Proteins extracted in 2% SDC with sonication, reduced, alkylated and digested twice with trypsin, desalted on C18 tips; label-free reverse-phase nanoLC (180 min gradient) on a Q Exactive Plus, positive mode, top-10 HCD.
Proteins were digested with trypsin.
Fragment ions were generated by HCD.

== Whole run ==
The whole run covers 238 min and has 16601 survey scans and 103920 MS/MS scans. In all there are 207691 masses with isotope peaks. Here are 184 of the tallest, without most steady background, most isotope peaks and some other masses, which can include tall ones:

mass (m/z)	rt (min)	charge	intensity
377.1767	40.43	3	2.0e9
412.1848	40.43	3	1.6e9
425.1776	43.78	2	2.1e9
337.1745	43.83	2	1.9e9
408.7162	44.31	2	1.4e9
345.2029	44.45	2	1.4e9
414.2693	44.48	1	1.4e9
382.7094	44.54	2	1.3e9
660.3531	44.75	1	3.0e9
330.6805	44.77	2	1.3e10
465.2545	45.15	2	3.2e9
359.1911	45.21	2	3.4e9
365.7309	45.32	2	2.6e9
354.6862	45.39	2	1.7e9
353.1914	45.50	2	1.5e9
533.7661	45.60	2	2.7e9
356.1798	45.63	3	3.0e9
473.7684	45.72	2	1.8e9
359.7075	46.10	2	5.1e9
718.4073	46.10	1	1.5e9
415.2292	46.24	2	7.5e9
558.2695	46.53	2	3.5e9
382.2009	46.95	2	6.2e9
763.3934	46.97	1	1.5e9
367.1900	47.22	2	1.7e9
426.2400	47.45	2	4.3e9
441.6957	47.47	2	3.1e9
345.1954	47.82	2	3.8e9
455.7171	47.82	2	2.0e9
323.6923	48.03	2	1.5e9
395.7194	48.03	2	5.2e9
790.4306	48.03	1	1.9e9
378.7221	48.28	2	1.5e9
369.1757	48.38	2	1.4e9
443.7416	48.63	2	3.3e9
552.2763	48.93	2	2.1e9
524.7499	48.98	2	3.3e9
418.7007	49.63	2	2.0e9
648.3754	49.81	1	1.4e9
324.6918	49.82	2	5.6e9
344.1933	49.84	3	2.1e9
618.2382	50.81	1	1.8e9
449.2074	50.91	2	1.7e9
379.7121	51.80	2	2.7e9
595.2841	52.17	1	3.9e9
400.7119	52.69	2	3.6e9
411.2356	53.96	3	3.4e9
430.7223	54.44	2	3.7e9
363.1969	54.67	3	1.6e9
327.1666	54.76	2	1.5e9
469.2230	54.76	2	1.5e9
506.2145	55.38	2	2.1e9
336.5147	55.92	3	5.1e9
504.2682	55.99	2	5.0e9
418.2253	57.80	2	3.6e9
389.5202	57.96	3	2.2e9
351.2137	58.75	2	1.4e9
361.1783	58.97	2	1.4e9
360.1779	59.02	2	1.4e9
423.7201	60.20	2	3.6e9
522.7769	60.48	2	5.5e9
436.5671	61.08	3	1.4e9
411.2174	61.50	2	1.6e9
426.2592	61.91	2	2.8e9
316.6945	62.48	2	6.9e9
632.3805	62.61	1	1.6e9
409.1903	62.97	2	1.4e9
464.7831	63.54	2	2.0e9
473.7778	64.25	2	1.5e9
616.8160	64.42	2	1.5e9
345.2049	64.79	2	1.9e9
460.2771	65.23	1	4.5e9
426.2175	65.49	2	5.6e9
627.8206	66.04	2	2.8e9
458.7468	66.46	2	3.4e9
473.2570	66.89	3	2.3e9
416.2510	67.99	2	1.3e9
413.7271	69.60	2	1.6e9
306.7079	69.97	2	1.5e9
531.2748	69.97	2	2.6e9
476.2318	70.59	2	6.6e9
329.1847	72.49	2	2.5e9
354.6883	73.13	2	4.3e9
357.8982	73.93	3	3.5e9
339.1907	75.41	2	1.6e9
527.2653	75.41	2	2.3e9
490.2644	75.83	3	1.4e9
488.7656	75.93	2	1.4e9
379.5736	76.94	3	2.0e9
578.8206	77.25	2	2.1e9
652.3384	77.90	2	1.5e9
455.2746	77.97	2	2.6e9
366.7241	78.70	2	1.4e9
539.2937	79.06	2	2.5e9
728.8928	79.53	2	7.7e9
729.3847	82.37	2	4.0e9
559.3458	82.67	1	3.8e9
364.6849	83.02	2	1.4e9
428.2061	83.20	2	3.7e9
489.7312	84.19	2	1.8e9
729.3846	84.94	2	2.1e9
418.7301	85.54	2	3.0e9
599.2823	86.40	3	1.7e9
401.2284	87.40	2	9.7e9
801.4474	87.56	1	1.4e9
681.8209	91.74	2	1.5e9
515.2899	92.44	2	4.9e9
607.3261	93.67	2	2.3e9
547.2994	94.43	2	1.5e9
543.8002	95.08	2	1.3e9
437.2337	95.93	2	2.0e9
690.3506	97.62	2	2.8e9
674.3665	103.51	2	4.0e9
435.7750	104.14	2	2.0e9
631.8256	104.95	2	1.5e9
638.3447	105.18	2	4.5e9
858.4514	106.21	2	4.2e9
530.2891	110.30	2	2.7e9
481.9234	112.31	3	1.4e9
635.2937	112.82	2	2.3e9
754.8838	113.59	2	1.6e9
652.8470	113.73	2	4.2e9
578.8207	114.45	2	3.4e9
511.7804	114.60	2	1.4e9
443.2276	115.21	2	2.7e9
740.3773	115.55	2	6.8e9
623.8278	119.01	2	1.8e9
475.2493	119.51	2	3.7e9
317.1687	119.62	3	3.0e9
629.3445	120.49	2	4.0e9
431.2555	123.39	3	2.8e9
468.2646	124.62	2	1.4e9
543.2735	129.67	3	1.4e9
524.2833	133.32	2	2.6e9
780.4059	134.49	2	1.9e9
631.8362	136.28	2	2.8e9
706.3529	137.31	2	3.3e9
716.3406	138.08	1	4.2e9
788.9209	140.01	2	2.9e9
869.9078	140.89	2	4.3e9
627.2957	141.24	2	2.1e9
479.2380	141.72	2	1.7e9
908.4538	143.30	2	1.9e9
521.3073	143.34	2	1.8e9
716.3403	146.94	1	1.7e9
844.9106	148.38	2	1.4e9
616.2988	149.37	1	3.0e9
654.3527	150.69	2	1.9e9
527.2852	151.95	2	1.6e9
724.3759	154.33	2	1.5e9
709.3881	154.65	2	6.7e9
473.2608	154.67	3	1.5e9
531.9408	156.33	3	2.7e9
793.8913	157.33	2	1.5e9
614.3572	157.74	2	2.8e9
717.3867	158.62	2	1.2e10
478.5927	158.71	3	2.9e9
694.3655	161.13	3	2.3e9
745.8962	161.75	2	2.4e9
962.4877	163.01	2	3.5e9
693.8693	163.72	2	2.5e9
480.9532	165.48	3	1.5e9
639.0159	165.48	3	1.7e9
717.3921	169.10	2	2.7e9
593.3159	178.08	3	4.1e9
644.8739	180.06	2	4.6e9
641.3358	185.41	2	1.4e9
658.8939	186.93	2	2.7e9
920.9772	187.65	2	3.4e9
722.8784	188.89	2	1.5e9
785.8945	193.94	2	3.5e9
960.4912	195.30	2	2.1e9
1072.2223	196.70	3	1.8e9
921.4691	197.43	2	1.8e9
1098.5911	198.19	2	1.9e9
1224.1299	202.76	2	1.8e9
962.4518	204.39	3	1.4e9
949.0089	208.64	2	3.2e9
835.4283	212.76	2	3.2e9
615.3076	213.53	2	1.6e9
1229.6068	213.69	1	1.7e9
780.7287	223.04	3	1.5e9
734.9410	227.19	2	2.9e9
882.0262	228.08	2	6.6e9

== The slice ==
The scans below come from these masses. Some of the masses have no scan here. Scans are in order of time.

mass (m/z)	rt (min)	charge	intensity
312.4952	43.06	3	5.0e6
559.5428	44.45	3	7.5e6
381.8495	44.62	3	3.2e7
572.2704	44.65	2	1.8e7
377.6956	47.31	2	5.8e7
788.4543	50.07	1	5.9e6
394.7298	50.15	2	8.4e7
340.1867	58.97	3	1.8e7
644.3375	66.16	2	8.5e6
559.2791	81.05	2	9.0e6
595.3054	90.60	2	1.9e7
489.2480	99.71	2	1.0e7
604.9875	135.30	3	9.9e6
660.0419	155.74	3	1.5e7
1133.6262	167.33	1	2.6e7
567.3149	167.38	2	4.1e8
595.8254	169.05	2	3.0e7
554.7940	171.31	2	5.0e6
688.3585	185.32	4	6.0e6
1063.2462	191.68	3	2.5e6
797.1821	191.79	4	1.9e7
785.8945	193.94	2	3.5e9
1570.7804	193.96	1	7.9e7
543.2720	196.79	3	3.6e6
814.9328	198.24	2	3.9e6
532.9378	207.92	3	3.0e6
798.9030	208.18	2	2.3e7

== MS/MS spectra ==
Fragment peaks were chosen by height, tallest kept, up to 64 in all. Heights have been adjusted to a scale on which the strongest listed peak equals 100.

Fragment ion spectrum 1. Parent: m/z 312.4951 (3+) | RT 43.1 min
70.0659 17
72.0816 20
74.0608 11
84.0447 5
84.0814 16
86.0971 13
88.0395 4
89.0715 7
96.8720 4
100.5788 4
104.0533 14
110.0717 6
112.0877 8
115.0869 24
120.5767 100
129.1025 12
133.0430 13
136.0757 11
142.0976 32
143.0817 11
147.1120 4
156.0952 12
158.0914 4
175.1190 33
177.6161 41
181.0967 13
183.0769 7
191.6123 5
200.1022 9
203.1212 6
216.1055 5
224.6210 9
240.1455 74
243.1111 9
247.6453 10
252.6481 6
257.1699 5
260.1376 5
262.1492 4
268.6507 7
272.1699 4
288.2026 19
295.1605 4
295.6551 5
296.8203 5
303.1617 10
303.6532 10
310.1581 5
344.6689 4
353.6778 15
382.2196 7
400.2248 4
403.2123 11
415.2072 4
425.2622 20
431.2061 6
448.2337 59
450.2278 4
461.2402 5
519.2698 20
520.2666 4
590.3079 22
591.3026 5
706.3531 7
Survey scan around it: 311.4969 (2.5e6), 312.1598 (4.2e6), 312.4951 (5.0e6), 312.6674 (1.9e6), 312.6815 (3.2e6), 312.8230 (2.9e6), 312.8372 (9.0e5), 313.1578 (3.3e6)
Assigned peaks: none made
Putative IDs: unknown

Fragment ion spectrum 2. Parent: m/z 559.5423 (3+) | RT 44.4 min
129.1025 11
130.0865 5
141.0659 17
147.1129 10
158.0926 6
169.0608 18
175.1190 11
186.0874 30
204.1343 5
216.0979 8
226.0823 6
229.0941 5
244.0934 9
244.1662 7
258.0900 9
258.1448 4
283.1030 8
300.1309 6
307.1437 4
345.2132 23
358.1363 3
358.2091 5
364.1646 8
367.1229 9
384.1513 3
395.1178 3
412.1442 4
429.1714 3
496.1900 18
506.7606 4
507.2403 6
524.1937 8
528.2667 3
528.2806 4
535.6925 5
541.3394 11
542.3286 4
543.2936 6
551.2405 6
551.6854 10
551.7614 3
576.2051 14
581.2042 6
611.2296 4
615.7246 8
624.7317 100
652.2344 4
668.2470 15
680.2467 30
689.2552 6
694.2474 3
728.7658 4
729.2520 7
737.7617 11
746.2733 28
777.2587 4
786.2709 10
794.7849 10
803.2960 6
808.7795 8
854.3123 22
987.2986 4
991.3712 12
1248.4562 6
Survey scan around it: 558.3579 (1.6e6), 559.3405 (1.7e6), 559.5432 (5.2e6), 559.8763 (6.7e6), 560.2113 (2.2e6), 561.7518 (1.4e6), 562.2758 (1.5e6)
Assigned peaks: y1 +K = 147.11 | y2 +C(cam) = 307.14 | y3 +G = 364.16 | y4 +C(cam) = 524.19 | y5 +S = 611.23 | y6 +G = 668.25 | y8 +GE = 854.31 | y9 +H = 991.37 | y9(2+) = 496.19 | y10(2+) +C(cam) = 576.21 | y11 +P = 1248.46 | y11(2+) = 624.73 | y12(2+) +E = 689.26 | y13(2+) +N = 746.27 | y14(2+) +N = 803.30 | b2 +AN = 186.09 | b3 +N = 300.13 | b4 +E = 429.17 | y1-H2O = 129.10 | y1-NH3 = 130.09 | y11-H2O(2+) = 615.72 | y12-H2O(2+) = 680.25 | y13-NH3(2+) = 737.76 | y14-NH3(2+) = 794.78 | b2-NH3 = 169.06 | b3-NH3 = 283.10 | b4-NH3 = 412.14 | a2 = 158.09 | internal-NE-CO = 216.10 | internal-NE-H2O = 226.08 | internal-NN = 229.09 | internal-NE = 244.09 | internal-PC(cam) = 258.09 | internal-NNE = 358.14
Putative IDs:
1. ANNEPC(cam)HGEGSC(cam)GC(cam)K | 0.90

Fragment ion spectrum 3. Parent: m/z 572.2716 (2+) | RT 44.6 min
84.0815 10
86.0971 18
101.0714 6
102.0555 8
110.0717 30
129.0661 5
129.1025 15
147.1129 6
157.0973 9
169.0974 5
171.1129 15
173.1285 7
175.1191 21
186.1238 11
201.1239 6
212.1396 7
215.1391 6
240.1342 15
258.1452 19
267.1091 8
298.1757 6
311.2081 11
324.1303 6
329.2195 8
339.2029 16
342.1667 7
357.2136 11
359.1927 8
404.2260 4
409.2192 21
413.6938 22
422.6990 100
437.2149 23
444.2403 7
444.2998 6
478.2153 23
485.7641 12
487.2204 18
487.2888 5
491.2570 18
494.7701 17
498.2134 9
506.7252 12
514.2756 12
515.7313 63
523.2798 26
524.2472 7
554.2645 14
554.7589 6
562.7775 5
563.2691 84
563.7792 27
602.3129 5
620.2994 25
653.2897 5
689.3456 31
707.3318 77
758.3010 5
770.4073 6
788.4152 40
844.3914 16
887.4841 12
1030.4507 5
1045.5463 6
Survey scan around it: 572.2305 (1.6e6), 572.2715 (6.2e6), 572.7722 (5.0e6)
Assigned peaks: y1 +R = 175.12 | y3 +TQ = 404.23 | y4 +S = 491.26 | y5 +E = 620.30 | y6 +S = 707.33 | y7 +H = 844.39 | y7(2+) = 422.70 | y8(2+) +E = 487.22 | y9 +G = 1030.45 | y9(2+) = 515.73 | b2 +LG = 171.11 | b4 +EH = 437.21 | b5 +S = 524.25 | b6 +E = 653.29 | y7-H2O(2+) = 413.69 | y8-H2O(2+) = 478.22 | y9-H2O(2+) = 506.73 | a4 = 409.22 | precursor-H2O(2+) = 563.27 | internal-EH = 267.11 | internal-GEH = 324.13 | L/I immonium = 86.10 | Q immonium = 101.07 | E immonium = 102.06 | H immonium = 110.07
Putative IDs:
1. LGEHSESTQR | 0.99

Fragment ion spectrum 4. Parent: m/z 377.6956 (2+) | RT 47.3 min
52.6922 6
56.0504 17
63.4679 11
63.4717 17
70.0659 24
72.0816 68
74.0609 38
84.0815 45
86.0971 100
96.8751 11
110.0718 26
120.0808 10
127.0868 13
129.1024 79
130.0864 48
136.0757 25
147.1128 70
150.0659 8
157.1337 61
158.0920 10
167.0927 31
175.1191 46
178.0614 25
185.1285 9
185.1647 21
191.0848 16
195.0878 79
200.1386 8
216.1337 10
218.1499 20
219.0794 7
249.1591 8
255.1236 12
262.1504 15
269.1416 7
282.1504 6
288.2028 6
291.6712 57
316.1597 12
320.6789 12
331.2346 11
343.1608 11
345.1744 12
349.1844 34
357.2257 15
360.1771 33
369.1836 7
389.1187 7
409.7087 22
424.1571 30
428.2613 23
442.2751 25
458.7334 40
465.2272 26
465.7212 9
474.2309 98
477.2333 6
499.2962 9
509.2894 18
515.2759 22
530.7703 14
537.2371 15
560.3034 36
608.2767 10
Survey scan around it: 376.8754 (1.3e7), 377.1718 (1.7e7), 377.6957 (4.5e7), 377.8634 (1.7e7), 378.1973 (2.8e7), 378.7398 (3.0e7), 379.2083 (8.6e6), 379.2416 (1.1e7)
Assigned peaks: y1 +K = 147.11 | y2 +A = 218.15 | y3 +L = 331.23 | y5 +ND = 560.30 | y6(2+) +H = 349.18 | b2 +GH = 195.09 | b4 +ND = 424.16 | b5 +L = 537.24 | b6 +A = 608.28 | y1-H2O = 129.10 | y1-NH3 = 130.09 | y2-H2O = 200.14 | a2 = 167.09 | precursor-NH3(2+) = 369.18 | internal-NDL = 343.16 | K-NH3 immonium = 84.08 | L/I immonium = 86.10 | H immonium = 110.07
Putative IDs:
1. GHNDLAK | 0.95

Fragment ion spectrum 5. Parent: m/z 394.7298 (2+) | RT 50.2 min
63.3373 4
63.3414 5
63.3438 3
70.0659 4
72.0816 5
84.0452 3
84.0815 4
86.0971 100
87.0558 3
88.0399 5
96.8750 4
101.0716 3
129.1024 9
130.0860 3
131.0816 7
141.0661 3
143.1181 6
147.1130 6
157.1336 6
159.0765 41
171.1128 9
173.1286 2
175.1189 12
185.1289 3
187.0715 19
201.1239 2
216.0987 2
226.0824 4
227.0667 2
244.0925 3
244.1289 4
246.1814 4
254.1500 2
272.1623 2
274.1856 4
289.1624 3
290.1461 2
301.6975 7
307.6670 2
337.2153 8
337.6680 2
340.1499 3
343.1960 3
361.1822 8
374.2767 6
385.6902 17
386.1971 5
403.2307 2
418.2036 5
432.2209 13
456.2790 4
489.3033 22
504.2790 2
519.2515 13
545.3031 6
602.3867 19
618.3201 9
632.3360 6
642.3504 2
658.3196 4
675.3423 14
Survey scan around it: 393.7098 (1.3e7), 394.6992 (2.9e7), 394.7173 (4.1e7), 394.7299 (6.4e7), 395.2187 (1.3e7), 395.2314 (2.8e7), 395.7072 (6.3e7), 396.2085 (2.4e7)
Assigned peaks: y1 +K = 147.11 | y2 +V = 246.18 | y3 +K = 374.28 | y4 +D = 489.30 | y5 +I = 602.39 | y5(2+) = 301.70 | y6(2+) +A = 337.22 | b2 +DA = 187.07 | b6 = 642.35 | y1-H2O = 129.10 | y1-NH3 = 130.09 | a1 = 88.04 | a2 = 159.08 | a3 = 272.16 | internal-AI-CO = 157.13 | internal-AI = 185.13 | internal-DK = 244.13 | internal-DKV = 343.20 | internal-IDKV = 456.28 | V immonium = 72.08 | K-NH3 immonium = 84.08 | L/I immonium = 86.10
Putative IDs:
1. DAIDKVK | 0.99

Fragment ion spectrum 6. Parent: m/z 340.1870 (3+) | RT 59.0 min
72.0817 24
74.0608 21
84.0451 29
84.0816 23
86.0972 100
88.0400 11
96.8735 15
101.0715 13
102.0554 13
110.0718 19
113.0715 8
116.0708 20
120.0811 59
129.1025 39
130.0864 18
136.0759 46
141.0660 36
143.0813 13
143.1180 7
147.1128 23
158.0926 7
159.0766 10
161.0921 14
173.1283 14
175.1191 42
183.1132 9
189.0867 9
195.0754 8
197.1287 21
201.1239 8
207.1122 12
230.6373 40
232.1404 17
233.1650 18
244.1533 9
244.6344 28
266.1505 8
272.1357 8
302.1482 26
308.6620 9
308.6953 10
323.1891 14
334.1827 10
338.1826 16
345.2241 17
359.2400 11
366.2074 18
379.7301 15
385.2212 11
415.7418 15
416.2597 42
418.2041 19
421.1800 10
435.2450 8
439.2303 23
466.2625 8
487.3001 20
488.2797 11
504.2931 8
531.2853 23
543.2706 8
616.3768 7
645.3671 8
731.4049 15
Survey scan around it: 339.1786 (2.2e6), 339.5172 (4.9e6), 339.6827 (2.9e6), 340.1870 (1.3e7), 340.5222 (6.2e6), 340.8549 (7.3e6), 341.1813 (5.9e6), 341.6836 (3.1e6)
Assigned peaks: none made
Putative IDs: unidentified

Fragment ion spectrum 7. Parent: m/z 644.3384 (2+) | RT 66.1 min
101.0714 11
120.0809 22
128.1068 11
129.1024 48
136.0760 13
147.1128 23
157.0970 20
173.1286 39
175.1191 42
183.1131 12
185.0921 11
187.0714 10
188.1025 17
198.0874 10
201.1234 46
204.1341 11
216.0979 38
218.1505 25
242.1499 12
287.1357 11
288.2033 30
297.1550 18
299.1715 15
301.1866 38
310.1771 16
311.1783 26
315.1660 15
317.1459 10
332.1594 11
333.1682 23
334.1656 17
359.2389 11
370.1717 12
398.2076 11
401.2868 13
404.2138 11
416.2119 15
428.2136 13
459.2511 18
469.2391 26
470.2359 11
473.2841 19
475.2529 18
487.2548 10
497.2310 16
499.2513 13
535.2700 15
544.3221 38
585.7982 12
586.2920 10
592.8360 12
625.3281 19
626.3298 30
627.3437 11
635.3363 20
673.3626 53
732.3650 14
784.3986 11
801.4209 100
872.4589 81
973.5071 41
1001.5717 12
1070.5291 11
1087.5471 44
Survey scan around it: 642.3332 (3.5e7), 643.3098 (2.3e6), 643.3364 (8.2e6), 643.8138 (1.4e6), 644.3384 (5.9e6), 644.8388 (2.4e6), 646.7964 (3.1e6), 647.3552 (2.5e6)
Assigned peaks: y1 +R = 175.12 | y2 +I = 288.20 | y3 +A = 359.24 | y4 +N = 473.28 | y5 +A = 544.32 | y6 +E = 673.36 | y7 +Q = 801.42 | y8 +A = 872.46 | y9 +T = 973.51 | y10 +N = 1087.55 | b2 +VT = 201.12 | b3 +N = 315.17 | b4 +T = 416.21 | b5 +A = 487.25 | y7-NH3 = 784.40 | y10-NH3 = 1070.53 | y10-H2O(2+) = 535.27 | y11-H2O(2+) = 585.80 | y11-NH3(2+) = 586.29 | b2-H2O = 183.11 | b3-H2O = 297.16 | b4-H2O = 398.21 | b5-H2O = 469.24 | a2 = 173.13 | precursor-H2O(2+) = 635.34 | internal-TN-CO = 188.10 | internal-TN-H2O = 198.09 | internal-TN = 216.10 | internal-NTA = 287.14 | internal-NAI = 299.17 | internal-TNT = 317.15 | Q immonium = 101.07
Putative IDs:
1. VTNTAQEANAIR | 0.99

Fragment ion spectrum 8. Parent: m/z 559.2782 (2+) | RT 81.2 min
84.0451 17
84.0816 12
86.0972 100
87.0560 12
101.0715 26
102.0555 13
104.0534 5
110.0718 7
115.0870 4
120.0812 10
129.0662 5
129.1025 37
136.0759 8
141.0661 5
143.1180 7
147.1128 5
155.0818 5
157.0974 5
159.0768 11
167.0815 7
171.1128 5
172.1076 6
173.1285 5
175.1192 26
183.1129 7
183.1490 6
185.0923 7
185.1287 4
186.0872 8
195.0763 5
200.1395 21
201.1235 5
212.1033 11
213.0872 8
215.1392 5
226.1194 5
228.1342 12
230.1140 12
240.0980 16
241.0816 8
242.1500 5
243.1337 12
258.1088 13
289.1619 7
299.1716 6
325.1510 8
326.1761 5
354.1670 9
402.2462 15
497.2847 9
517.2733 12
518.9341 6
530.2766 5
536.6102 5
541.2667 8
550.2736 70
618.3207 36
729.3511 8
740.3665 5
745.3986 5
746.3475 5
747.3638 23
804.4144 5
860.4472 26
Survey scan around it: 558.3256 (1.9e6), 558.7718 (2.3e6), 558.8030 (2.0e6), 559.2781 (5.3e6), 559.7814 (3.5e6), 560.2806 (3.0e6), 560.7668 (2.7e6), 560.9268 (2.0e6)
Assigned peaks: y1 +R = 175.12 | y2 +N = 289.16 | y3 +L = 402.25 | y4 +D = 517.27 | y5 +T = 618.32 | y6 +E = 747.36 | y7 +L = 860.45 | b2 +QE = 258.11 | y6-H2O = 729.35 | b2-H2O = 240.10 | b2-NH3 = 241.08 | b3-NH3 = 354.17 | a1 = 101.07 | a2 = 230.11 | precursor-H2O(2+) = 550.27 | internal-LN-CO = 200.14 | internal-EL-CO = 215.14 | internal-LN = 228.13 | internal-EL = 243.13 | E-H2O immonium = 84.05 | L/I immonium = 86.10 | N immonium = 87.06 | E immonium = 102.06
Putative IDs:
1. QELETDLNR | 0.99

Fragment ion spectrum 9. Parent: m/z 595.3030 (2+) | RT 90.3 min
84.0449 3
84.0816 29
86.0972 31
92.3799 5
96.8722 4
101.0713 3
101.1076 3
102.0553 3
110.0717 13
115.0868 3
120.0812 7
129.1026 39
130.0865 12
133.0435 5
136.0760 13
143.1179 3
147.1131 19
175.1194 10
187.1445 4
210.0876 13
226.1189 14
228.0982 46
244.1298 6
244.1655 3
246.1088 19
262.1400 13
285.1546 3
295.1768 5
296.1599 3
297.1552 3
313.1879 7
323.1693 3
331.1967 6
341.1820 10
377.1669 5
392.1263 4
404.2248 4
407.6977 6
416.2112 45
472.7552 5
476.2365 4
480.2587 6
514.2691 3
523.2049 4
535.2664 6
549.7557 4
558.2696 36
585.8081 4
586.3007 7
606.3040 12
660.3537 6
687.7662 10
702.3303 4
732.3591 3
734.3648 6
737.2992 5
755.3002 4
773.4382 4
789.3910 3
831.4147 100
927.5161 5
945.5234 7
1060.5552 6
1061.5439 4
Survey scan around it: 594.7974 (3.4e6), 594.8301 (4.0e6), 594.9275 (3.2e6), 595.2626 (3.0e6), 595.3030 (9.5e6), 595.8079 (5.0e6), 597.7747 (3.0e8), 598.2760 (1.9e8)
Assigned peaks: y1 +R = 175.12 | y4 +ATG = 404.22 | y5 +M = 535.27 | y6 +A = 606.30 | y7 +Q = 734.36 | y8 +P = 831.41 | y8(2+) = 416.21 | y9(2+) +L = 472.76 | b3 +GST = 246.11 | y8-NH3(2+) = 407.70 | y10-H2O(2+) = 514.27 | b3-H2O = 228.10 | b4-H2O = 341.18 | precursor-H2O(2+) = 586.30 | internal-PQ = 226.12 | internal-PQA = 297.16 | Q-NH3 immonium = 84.04 | L/I immonium = 86.10 | Q immonium = 101.07
Putative IDs:
1. GSTLPQAMATGR | 0.99

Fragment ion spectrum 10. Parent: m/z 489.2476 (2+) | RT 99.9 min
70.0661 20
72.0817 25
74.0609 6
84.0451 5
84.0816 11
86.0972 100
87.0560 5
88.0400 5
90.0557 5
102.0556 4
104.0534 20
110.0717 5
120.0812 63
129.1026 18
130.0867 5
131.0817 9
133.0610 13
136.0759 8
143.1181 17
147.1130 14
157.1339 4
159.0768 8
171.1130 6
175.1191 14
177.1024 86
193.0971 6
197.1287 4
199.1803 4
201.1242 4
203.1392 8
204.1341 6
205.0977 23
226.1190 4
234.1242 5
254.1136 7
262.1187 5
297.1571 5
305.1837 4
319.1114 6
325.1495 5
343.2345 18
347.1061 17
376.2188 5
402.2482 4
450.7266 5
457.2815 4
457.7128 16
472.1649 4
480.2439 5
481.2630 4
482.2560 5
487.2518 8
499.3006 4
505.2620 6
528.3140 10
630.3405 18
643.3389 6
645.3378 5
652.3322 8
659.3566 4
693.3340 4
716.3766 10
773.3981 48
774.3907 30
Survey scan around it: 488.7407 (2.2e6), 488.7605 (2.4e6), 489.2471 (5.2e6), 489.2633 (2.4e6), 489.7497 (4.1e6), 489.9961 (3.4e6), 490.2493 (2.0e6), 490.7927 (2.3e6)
Assigned peaks: y1 +K = 147.11 | y3 +PV = 343.23 | y4 +N = 457.28 | y5 +A = 528.31 | y6 +M = 659.36 | y7 +G = 716.38 | y8 +G = 773.40 | b2 +GF = 205.10 | b3 +G = 262.12 | y1-H2O = 129.10 | y1-NH3 = 130.09 | a2 = 177.10 | a3 = 234.12 | precursor-H2O(2+) = 480.24 | internal-PV = 197.13 | P immonium = 70.07 | V immonium = 72.08 | K-NH3 immonium = 84.08 | N immonium = 87.06 | M immonium = 104.05 | F immonium = 120.08
Putative IDs:
1. GFGGMANPVK | 0.99

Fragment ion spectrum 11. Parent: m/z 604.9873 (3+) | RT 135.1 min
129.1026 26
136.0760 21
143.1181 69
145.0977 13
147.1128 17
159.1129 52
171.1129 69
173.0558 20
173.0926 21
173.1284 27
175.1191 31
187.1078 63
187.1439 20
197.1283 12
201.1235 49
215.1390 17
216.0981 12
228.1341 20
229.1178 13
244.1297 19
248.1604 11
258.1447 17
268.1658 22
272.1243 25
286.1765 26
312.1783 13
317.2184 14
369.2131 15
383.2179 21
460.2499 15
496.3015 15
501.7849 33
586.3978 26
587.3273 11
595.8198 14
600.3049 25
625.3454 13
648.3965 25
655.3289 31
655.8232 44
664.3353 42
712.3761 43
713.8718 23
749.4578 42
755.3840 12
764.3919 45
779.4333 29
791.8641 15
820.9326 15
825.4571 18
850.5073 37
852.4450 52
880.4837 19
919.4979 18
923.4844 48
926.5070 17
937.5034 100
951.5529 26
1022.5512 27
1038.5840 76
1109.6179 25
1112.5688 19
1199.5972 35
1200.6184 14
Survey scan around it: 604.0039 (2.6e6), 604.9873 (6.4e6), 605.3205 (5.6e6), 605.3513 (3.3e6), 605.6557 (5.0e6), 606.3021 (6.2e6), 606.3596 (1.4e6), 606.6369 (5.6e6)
Assigned peaks: y1 +R = 175.12 | y2 +H = 312.18 | y3 +A = 383.22 | y4 +I = 496.30 | y5 +E = 625.35 | y6 +S = 712.38 | y7 +L = 825.46 | y8 +T = 926.51 | y10 +GE = 1112.57 | y11 +S = 1199.60 | y11(2+) = 600.30 | y12(2+) +Q = 664.34 | y13(2+) +V = 713.87 | y14(2+) +T = 764.39 | y15(2+) +I = 820.93 | b2 +AT = 173.09 | b3 +I = 286.18 | y12-H2O(2+) = 655.33 | y12-NH3(2+) = 655.82 | y14-H2O(2+) = 755.38 | b3-H2O = 268.17 | b4-H2O = 369.21 | a2 = 145.10
Putative IDs:
1. ATITVQSGETLSEIAHR | 0.99

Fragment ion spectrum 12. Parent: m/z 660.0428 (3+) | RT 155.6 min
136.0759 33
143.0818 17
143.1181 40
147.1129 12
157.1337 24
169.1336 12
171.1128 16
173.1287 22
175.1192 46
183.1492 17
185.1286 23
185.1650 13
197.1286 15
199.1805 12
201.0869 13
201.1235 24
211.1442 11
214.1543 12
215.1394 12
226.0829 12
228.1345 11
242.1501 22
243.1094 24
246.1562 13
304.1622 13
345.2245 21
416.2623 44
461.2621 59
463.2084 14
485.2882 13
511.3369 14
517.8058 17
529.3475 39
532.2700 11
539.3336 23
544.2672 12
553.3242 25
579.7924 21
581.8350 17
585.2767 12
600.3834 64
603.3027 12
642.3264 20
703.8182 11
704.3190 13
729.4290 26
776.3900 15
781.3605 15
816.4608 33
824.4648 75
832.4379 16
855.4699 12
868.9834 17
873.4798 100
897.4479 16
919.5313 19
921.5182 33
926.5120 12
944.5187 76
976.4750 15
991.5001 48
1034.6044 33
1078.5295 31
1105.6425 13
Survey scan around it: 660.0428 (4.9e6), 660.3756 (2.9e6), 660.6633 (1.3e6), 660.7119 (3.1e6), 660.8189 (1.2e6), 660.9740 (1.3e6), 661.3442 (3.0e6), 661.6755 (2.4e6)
Assigned peaks: y1 +R = 175.12 | y2 +A = 246.16 | y3 +V = 345.22 | y4 +A = 416.26 | y5 +L = 529.35 | y6 +A = 600.38 | y7 +E = 729.43 | y8 +S = 816.46 | y9 +G = 873.48 | y10 +A = 944.52 | y17(2+) = 868.98 | b3 +GAI = 242.15 | b5 +LR = 511.34 | b8 +PTD = 824.46 | b9 +P = 921.52 | b9(2+) = 461.26 | b10 +L = 1034.60 | b10(2+) = 517.81 | b11 +A = 1105.64 | b11(2+) = 553.32 | b12(2+) +G = 581.84 | y9-H2O = 855.47 | y10-H2O = 926.51 | a3 = 214.15 | internal-AV-CO = 143.12 | internal-AI-CO = 157.13 | internal-AV = 171.11 | internal-PL-CO = 183.15 | internal-AI = 185.13 | internal-EA = 201.09 | internal-PL = 211.14
Putative IDs:
1. GAILRPTDPLAGSEALAVAR | 0.99

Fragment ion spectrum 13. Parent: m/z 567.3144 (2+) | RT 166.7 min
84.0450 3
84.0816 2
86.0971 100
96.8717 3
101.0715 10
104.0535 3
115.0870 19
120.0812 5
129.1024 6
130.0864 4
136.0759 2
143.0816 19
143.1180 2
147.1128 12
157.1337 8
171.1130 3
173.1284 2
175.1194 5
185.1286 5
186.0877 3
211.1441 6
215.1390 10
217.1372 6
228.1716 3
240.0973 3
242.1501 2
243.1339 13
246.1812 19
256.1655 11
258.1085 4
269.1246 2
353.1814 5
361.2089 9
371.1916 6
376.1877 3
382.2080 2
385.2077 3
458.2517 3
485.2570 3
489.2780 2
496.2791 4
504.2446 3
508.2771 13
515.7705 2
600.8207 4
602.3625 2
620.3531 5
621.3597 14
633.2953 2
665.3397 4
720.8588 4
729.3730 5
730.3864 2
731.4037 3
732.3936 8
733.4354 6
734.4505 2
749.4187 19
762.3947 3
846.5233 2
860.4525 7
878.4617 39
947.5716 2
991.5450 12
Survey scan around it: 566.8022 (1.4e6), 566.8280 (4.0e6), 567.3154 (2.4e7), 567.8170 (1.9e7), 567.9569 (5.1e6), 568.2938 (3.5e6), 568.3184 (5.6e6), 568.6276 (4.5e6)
Assigned peaks: y1 +K = 147.11 | y2 +V = 246.18 | y3 +D = 361.21 | y4 +F = 508.28 | y5 +L = 621.36 | y6 +Q = 749.42 | y7 +E = 878.46 | y8 +I = 991.55 | y8(2+) = 496.28 | b2 +AA = 143.08 | b3 +I = 256.17 | b4 +E = 385.21 | y1-H2O = 129.10 | y1-NH3 = 130.09 | y6-H2O = 731.40 | y6-NH3 = 732.39 | y7-H2O = 860.45 | a2 = 115.09 | a3 = 228.17 | internal-AI-CO = 157.13 | internal-AI = 185.13 | internal-IE-CO = 215.14 | internal-EQ-H2O = 240.10 | internal-IE = 243.13 | internal-EQ = 258.11 | internal-IEQ-H2O = 353.18 | internal-IEQ = 371.19 | internal-LFD = 376.19 | internal-QLFD = 504.24 | E-H2O immonium = 84.05 | K-NH3 immonium = 84.08 | L/I immonium = 86.10 | Q immonium = 101.07 | F immonium = 120.08
Putative IDs:
1. AAIEQLFDVK | 0.99
Probable second peptide in the scan: VAAPASLDTLC(cam)INSIR [z=3] - b2 = 171.11 | y1 = 175.12 | b3 = 242.15 | y4 = 489.28 | y5 = 602.36 | y6 = 762.39

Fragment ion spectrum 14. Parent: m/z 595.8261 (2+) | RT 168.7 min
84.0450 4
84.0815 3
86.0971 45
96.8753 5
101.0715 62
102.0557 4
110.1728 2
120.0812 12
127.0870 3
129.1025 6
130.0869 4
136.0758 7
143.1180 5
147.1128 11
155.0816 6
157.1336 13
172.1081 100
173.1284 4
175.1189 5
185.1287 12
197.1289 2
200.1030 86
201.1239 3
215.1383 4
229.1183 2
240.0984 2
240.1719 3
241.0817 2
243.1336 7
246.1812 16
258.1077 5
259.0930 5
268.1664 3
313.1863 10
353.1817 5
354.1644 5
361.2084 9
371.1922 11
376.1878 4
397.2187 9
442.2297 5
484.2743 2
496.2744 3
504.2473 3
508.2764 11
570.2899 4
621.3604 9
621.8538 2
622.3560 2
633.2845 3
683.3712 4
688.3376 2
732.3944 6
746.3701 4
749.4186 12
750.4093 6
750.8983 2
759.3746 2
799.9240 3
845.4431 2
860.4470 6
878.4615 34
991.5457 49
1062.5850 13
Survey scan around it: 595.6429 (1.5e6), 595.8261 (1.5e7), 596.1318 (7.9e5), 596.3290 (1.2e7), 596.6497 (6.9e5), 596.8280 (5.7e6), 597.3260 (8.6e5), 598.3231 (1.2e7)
Compared with scan 13, this peptide measures about 57.02 Da heavier. Recurring here: scan 13's y2, y3, y4, y5, y6, y7, y8 and y8(2+). Moved by the same mass: scan 13's b2 to 200.10, b3 to 313.19, b4 to 442.23.
Assigned peaks: y1 +K = 147.11 | y2 +V = 246.18 | y3 +D = 361.21 | y4 +F = 508.28 | y5 +L = 621.36 | y6 +Q = 749.42 | y7 +E = 878.46 | y8 +I = 991.55 | y8(2+) = 496.27 | y9 +A = 1062.59 | b2 +(cam)-AA = 200.10 | b3 +I = 313.19 | b4 +E = 442.23 | b5 +Q = 570.29 | b6 +L = 683.37 | y1-H2O = 129.10 | y1-NH3 = 130.09 | y6-NH3 = 732.39 | y7-H2O = 860.45 | a1 = 101.07 | a2 = 172.11 | internal-AI-CO = 157.13 | internal-AI = 185.13 | internal-IE-CO = 215.14 | internal-EQ-H2O = 240.10 | internal-IE = 243.13 | internal-EQ = 258.11 | internal-IEQ-H2O = 353.18 | internal-IEQ = 371.19 | internal-LFD = 376.19 | internal-IEQL = 484.27 | internal-QLFD = 504.25 | E-H2O immonium = 84.05 | K-NH3 immonium = 84.08 | L/I immonium = 86.10 | E immonium = 102.06 | F immonium = 120.08
Putative IDs:
1. (cam)-AAIEQLFDVK | 0.85

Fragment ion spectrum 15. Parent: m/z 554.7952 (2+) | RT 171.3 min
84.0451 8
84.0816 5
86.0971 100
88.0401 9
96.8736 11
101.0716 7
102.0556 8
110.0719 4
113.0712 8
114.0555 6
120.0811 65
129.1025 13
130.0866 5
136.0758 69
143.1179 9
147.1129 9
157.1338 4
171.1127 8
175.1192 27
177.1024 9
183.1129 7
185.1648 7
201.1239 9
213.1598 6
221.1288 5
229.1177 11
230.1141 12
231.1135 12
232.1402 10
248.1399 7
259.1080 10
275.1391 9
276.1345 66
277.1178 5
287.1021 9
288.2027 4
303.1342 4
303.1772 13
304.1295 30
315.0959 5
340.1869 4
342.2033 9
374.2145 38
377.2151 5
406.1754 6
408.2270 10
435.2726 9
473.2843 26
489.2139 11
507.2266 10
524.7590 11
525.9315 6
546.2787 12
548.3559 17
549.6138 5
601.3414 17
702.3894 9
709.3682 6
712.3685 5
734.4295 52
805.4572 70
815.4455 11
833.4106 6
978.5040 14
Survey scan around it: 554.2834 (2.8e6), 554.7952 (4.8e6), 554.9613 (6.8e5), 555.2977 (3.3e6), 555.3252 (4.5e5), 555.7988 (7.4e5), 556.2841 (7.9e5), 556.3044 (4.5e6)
Assigned peaks: y1 +R = 175.12 | y2 +L = 288.20 | y3 +F = 435.27 | y4 +I = 548.36 | y7 +AGE = 805.46 | b2 +(+26)-NY = 304.13 | b2-NH3 = 287.10 | a1 = 113.07 | a2 = 276.13 | precursor-NH3(2+) = 546.28 | E-H2O immonium = 84.05 | L/I immonium = 86.10 | E immonium = 102.06 | F immonium = 120.08 | Y immonium = 136.08
Putative IDs:
1. (+26)-NYAGEIFLR | 0.75

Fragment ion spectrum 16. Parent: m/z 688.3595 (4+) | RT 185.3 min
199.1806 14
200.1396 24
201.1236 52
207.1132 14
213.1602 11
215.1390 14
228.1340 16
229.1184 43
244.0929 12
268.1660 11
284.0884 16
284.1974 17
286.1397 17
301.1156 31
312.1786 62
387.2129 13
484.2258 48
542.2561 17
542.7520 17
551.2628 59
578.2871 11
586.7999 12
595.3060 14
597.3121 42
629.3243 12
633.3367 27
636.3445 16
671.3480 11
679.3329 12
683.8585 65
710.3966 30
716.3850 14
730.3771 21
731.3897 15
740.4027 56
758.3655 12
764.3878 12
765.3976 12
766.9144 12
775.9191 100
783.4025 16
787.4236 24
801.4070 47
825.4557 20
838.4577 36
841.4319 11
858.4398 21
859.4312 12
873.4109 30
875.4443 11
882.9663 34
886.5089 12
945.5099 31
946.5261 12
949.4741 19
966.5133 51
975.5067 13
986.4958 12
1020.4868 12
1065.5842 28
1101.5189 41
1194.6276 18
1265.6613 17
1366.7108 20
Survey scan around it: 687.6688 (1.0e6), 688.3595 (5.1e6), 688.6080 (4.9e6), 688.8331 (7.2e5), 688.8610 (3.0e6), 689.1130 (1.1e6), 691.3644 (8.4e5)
Assigned peaks: y2 +HR = 312.18 | y4 +GD = 484.23 | y5 +L = 597.31 | y6 +L = 710.40 | y7 +Q = 838.46 | y8 +Q = 966.51 | y9 +V = 1065.58 | y10 +E = 1194.63 | y11 +A = 1265.66 | y11(2+) = 633.34 | y12 +T = 1366.71 | y12(2+) = 683.86 | y13(2+) +L = 740.40 | y14(2+) +A = 775.92 | y15(2+) +V = 825.46 | y16(2+) +D = 882.97 | y18(2+) +GQ = 975.51 | b2 +(cam)-VE = 286.14 | b5 +TKN = 629.32 | b6 +T = 730.38 | b7 +A = 801.41 | b8 +G = 858.44 | b9 +Q = 986.50 | b10 +D = 1101.52 | b10(2+) = 551.26 | b24(3+) = 859.43 | y8-NH3 = 949.47 | y13-H2O(2+) = 731.39 | y14-H2O(2+) = 766.91 | b7-H2O = 783.40 | b10-H2O(2+) = 542.26 | b10-NH3(2+) = 542.75 | internal-VQ-CO = 200.14 | internal-EV-CO = 201.12 | internal-LT = 215.14 | internal-VQ = 228.13 | internal-EV = 229.12 | internal-QD = 244.09 | internal-VAL = 284.20 | internal-GQD = 301.12
Putative IDs:
1. (cam)-VETKNTAGQDVALTAEVQQLLGDHR | 0.35
2. VETK(cam)NTAGQDVALTAEVQQLLGDHR | 0.25
3. VE(cam)TKNTAGQDVALTAEVQQLLGDHR | 0.05

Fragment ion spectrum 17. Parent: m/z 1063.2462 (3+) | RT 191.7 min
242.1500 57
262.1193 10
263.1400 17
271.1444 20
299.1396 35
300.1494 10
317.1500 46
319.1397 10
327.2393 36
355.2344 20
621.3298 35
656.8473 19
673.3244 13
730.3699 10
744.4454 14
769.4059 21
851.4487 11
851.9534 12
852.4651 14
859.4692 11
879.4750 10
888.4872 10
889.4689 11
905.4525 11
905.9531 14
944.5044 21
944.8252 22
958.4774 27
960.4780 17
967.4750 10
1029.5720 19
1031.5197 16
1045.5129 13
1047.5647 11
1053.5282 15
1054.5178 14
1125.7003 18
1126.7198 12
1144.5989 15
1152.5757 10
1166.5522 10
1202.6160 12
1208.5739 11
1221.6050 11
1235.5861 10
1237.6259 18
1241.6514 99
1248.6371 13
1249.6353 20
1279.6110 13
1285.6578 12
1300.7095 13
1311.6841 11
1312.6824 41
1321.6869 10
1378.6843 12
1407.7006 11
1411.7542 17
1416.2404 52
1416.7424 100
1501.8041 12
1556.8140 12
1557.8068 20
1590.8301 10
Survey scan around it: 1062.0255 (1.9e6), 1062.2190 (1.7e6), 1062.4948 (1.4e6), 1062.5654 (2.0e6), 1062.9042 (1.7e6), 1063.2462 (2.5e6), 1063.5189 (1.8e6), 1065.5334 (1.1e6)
Assigned peaks: y6 = 744.45 | y7 +D = 859.47 | y9 +GI = 1029.57 | y10 +D = 1144.60 | y11 +P = 1241.65 | y11(2+) = 621.33 | y12 +A = 1312.68 | y12(2+) = 656.85 | y13 +V = 1411.75 | y25(2+) = 1237.63 | y28(2+) +PLF = 1416.24 | b3 +AIG = 242.15 | b4 +L = 355.23 | b14 = 1321.69 | b18(2+) = 852.47 | a4 = 327.24 | y28(2+) M+1 = 1416.74
Putative IDs:
1. AIGLPLFAAEGHGSPAITAVAPDGIDAEQLRK via the M+2 peak | 0.90

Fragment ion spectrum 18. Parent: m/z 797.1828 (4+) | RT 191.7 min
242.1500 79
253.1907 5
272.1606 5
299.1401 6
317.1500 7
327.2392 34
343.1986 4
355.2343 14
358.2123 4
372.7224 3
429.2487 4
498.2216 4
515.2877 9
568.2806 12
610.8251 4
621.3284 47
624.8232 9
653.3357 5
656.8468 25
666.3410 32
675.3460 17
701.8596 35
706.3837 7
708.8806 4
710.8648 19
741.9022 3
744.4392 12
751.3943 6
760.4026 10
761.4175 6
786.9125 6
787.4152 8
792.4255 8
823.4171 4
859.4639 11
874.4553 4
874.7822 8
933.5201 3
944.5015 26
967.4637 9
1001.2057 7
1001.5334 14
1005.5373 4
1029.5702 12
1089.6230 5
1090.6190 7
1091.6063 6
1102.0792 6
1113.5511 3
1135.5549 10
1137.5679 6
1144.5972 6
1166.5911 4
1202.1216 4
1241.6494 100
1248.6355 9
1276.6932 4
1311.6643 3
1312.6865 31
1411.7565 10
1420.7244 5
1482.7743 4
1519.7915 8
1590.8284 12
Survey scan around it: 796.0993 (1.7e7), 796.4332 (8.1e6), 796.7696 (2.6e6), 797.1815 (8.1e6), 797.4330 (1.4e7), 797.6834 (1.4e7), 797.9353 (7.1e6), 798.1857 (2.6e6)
Assigned peaks: y6 = 744.44 | y6(2+) = 372.72 | y7 +D = 859.46 | y9 +GI = 1029.57 | y9(2+) = 515.29 | y10 +D = 1144.60 | y11 +P = 1241.65 | y11(2+) = 621.33 | y12 +A = 1312.69 | y12(2+) = 656.85 | y13 +V = 1411.76 | y13(2+) = 706.38 | y14(2+) +A = 741.90 | y15(2+) +T = 792.43 | y22(2+) = 1102.08 | y23(2+) +E = 1166.59 | y24(2+) +A = 1202.12 | y26(3+) +FA = 874.46 | y28(3+) +PL = 944.50 | y30(3+) +GL = 1001.21 | b3 +AIG = 242.15 | b4 +L = 355.23 | a4 = 327.24 | internal-TAV = 272.16 | internal-TAVA = 343.20 | internal-PLF = 358.21 | internal-PLFA = 429.25 | internal-PDGID = 498.22 | y26(3+) M+1 = 874.78 | y30(3+) M+1 = 1001.53
Putative IDs:
1. AIGLPLFAAEGHGSPAITAVAPDGIDAEQLRK | 0.99

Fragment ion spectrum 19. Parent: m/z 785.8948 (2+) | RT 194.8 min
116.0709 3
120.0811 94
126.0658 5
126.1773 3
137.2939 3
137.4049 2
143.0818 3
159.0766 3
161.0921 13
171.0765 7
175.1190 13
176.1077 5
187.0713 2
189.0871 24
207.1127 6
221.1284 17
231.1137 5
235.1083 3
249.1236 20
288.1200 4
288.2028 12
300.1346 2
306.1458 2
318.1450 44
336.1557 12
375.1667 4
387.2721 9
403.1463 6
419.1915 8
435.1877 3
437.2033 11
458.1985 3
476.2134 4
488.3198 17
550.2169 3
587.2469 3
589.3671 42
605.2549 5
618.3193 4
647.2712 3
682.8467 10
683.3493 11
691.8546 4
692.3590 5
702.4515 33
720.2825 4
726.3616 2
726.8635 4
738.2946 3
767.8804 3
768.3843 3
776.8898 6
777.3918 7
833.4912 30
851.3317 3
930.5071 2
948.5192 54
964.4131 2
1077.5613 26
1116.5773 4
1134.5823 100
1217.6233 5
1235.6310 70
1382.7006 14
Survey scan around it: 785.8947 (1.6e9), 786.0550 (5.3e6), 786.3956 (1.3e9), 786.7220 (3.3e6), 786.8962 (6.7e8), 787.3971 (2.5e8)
Assigned peaks: y1 +R = 175.12 | y2 +L = 288.20 | y3 +V = 387.27 | y4 +T = 488.32 | y5 +T = 589.37 | y6 +L = 702.45 | y7 +M = 833.49 | y8 +D = 948.52 | y9 +E = 1077.56 | y10 +G = 1134.58 | y11 +T = 1235.63 | y11(2+) = 618.32 | y12 +F = 1382.70 | y12(2+) = 691.85 | b2 +TS = 189.09 | b3 +F = 336.16 | b4 +T = 437.20 | b7 +GED = 738.29 | y8-H2O = 930.51 | y10-H2O = 1116.58 | y11-H2O = 1217.62 | y12-H2O(2+) = 682.85 | y13-H2O(2+) = 726.36 | b2-H2O = 171.08 | b3-H2O = 318.15 | b4-H2O = 419.19 | b5-H2O = 476.21 | b6-H2O = 605.25 | b7-H2O = 720.28 | b8-H2O = 851.33 | b9-H2O = 964.41 | a2 = 161.09 | precursor-H2O(2+) = 776.89 | internal-TG = 159.08 | internal-GE = 187.07 | internal-SF-CO = 207.11 | internal-FT-CO = 221.13 | internal-FT-H2O = 231.11 | internal-SF = 235.11 | internal-FT = 249.12 | internal-TGE = 288.12 | internal-FTG = 306.15 | internal-TGED = 403.15 | internal-FTGE = 435.19 | F immonium = 120.08 | y12-H2O(2+) M+1 = 683.35 | y12(2+) M+1 = 692.36 | y13-H2O(2+) M+1 = 726.86 | precursor-H2O(2+) M+1 = 777.39
Putative IDs:
1. TSFTGEDMLTTVLR | 0.99

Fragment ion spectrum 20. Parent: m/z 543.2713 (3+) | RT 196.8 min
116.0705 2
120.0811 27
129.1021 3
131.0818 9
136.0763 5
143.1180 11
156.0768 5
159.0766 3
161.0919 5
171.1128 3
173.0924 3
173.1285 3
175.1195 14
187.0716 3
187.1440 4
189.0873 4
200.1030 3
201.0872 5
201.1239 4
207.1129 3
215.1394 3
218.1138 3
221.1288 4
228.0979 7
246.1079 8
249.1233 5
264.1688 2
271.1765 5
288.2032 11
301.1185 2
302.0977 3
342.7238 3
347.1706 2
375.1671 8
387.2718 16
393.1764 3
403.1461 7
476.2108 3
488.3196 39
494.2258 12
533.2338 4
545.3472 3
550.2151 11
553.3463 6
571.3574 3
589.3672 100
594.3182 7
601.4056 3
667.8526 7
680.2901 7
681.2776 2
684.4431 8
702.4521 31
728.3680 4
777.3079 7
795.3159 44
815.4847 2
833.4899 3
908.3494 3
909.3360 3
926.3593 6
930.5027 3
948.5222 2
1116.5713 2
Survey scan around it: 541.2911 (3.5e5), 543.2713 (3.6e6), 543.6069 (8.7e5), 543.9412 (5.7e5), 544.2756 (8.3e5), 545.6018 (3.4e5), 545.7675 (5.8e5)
Against scan 19, this peptide measures about 57.02 Da heavier. Shared peaks include that scan's y1, y2, y3, y4, y5, y6, y7 and y8. Moved by the same mass: scan 19's b2 to 246.11, b3 to 393.18, b4 to 494.23, b7 to 795.32.
Assigned peaks: y1 +R = 175.12 | y2 +L = 288.20 | y3 +V = 387.27 | y4 +T = 488.32 | y5 +T = 589.37 | y6 +L = 702.45 | y7 +M = 833.49 | y8 +D = 948.52 | b1 +(cam)-T = 159.08 | b2 +S = 246.11 | b3 +F = 393.18 | b4 +T = 494.23 | b6 +GE = 680.29 | b7 +D = 795.32 | b8 +M = 926.36 | y2-NH3 = 271.18 | y5-H2O = 571.36 | y6-H2O = 684.44 | y6-H2O(2+) = 342.72 | y7-H2O = 815.48 | y8-H2O = 930.50 | y10-H2O = 1116.57 | b2-H2O = 228.10 | b3-H2O = 375.17 | b4-H2O = 476.21 | b5-H2O = 533.23 | b7-H2O = 777.31 | b8-H2O = 908.35 | a1 = 131.08 | a2 = 218.11 | internal-TV-CO = 173.13 | internal-GE = 187.07 | internal-LT-CO = 187.14 | internal-TV = 201.12 | internal-LT = 215.14 | internal-FT-CO = 221.13 | internal-FT = 249.12 | internal-GED = 302.10 | internal-TGED = 403.15 | F immonium = 120.08
Putative IDs:
1. (cam)-TSFTGEDMLTTVLR | 0.90

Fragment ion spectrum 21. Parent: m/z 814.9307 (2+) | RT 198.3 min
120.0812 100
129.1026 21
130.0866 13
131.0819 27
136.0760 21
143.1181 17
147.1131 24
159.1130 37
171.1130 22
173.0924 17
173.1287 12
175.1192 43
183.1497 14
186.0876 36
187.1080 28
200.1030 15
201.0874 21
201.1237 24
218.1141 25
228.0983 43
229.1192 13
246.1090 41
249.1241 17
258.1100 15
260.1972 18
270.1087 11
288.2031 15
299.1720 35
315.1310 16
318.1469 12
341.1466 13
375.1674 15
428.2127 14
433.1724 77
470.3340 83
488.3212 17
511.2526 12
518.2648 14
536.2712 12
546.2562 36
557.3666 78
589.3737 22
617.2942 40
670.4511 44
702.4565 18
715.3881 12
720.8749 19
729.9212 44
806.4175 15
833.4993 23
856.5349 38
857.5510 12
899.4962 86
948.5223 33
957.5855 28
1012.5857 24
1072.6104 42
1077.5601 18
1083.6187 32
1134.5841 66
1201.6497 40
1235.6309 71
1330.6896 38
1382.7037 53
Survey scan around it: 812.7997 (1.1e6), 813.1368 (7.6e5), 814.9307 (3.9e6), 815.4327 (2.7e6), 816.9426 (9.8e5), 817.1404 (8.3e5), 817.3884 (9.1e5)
Assigned peaks: y1 +K = 147.11 | y2 +L = 260.20 | y4 +PL = 470.33 | y5 +S = 557.37 | y6 +L = 670.45 | y7 +W = 856.53 | y8 +T = 957.59 | y9 +D = 1072.61 | y10 +E = 1201.65 | y11 +E = 1330.69 | b2 +LG = 171.11 | b3 +Q = 299.17 | b4 +E = 428.21 | y1-H2O = 129.10 | y1-NH3 = 130.09 | y12-H2O(2+) = 720.87 | a2 = 143.12 | precursor-NH3(2+) = 806.42 | internal-GQE = 315.13
Putative IDs:
1. LGQEEDTWLSPLLK | 0.99

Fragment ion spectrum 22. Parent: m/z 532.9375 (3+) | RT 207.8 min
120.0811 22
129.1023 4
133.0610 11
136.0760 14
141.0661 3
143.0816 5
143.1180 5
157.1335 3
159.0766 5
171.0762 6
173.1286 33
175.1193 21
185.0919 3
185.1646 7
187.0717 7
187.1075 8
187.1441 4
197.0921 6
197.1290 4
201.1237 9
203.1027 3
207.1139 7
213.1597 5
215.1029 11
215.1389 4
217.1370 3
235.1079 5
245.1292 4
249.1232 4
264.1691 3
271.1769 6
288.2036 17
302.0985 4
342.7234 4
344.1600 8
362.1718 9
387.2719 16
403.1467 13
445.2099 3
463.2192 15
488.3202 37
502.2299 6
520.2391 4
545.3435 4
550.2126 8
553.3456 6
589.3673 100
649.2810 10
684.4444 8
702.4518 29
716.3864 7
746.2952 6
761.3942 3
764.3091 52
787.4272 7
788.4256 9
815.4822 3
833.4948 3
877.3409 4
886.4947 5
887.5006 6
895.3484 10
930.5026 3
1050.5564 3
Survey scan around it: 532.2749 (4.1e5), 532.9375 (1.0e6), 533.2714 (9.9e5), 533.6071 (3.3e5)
Compared with scan 19, this peptide measures about 26.02 Da heavier. Shared peaks include that scan's y1, y2, y3, y4, y5, y6 and y7. Moved by the same mass: scan 19's b2 to 215.10, b3 to 362.17, b4 to 463.22, b7 to 764.31.
Assigned peaks: y1 +R = 175.12 | y2 +L = 288.20 | y3 +V = 387.27 | y4 +T = 488.32 | y5 +T = 589.37 | y6 +L = 702.45 | y7 +M = 833.49 | b2 +(+26)-TS = 215.10 | b3 +F = 362.17 | b4 +T = 463.22 | b5 +G = 520.24 | b6 +E = 649.28 | b7 +D = 764.31 | b8 +M = 895.35 | y2-NH3 = 271.18 | y6-H2O = 684.44 | y6-H2O(2+) = 342.72 | y7-H2O = 815.48 | y8-H2O = 930.50 | b2-H2O = 197.09 | b3-H2O = 344.16 | b4-H2O = 445.21 | b5-H2O = 502.23 | b7-H2O = 746.30 | b8-H2O = 877.34 | a2 = 187.11 | internal-TG-H2O = 141.07 | internal-TG = 159.08 | internal-TV-CO = 173.13 | internal-TT-H2O = 185.09 | internal-VL-CO = 185.16 | internal-GE = 187.07 | internal-LT-CO = 187.14 | internal-LT-H2O = 197.13 | internal-TV = 201.12 | internal-TT = 203.10 | internal-SF-CO = 207.11 | internal-VL = 213.16 | internal-LT = 215.14 | internal-SF = 235.11 | internal-FT = 249.12 | internal-GED = 302.10 | internal-TGED = 403.15 | F immonium = 120.08
Putative IDs:
1. (+26)-TSFTGEDMLTTVLR | 0.90

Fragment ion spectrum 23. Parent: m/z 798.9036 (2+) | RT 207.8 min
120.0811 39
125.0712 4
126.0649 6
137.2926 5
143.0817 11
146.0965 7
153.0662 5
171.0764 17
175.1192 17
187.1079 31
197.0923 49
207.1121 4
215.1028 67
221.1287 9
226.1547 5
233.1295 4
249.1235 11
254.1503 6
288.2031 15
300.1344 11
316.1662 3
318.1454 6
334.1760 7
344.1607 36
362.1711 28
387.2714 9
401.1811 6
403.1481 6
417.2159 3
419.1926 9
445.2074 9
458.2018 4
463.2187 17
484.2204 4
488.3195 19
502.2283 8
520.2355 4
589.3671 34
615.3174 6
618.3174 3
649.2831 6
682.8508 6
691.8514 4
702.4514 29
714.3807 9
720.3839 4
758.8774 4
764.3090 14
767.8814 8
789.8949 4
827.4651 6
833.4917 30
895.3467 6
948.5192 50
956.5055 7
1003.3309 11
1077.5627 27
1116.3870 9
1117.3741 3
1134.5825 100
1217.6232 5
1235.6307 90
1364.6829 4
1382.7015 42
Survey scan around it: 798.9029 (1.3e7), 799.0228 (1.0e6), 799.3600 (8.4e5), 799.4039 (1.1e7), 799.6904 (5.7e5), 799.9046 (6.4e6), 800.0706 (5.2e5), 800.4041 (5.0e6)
The same neutral mass as scan 22, at another charge and at about the same time. Recurring here: that scan's b8, y1, y2, y3, y4, y5, y6 and y7.
Assigned peaks: y1 +R = 175.12 | y2 +L = 288.20 | y3 +V = 387.27 | y4 +T = 488.32 | y5 +T = 589.37 | y6 +L = 702.45 | y7 +M = 833.49 | y8 +D = 948.52 | y9 +E = 1077.56 | y10 +G = 1134.58 | y11 +T = 1235.63 | y11(2+) = 618.32 | y12 +F = 1382.70 | y12(2+) = 691.85 | b2 +(+26)-TS = 215.10 | b3 +F = 362.17 | b4 +T = 463.22 | b5 +G = 520.24 | b6 +E = 649.28 | b7 +D = 764.31 | b8 +M = 895.35 | y11-H2O = 1217.62 | y12-H2O = 1364.68 | y12-H2O(2+) = 682.85 | b2-H2O = 197.09 | b3-H2O = 344.16 | b4-H2O = 445.21 | b5-H2O = 502.23 | a2 = 187.11 | a3 = 334.18 | precursor-H2O(2+) = 789.89 | internal-FT-CO = 221.13 | internal-FT = 249.12 | internal-TGED = 403.15 | F immonium = 120.08
Putative IDs:
1. (+26)-TSFTGEDMLTTVLR | 0.85

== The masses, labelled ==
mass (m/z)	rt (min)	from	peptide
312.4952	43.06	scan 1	unassigned
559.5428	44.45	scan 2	ANNEPC(cam)HGEGSC(cam)GC(cam)K
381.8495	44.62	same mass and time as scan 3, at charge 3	LGEHSESTQR
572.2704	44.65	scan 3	LGEHSESTQR
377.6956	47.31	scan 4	GHNDLAK
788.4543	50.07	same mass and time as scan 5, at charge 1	DAIDKVK
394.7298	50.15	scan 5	DAIDKVK
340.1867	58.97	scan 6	unassigned
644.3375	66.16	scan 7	VTNTAQEANAIR
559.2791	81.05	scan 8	QELETDLNR
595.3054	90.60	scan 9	GSTLPQAMATGR
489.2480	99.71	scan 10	GFGGMANPVK
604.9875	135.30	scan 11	ATITVQSGETLSEIAHR
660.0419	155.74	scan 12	GAILRPTDPLAGSEALAVAR
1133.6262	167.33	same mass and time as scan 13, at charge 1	AAIEQLFDVK
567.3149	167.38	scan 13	AAIEQLFDVK
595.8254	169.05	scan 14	(cam)-AAIEQLFDVK
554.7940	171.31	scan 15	(+26)-NYAGEIFLR (uncertain)
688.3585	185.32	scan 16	(cam)-VETKNTAGQDVALTAEVQQLLGDHR (only a guess)
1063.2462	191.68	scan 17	AIGLPLFAAEGHGSPAITAVAPDGIDAEQLRK via the M+2 peak
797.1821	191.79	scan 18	AIGLPLFAAEGHGSPAITAVAPDGIDAEQLRK
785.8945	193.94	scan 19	TSFTGEDMLTTVLR
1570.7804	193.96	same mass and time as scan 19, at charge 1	TSFTGEDMLTTVLR
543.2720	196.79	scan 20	(cam)-TSFTGEDMLTTVLR
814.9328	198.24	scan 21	LGQEEDTWLSPLLK
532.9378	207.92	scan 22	(+26)-TSFTGEDMLTTVLR
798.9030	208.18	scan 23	(+26)-TSFTGEDMLTTVLR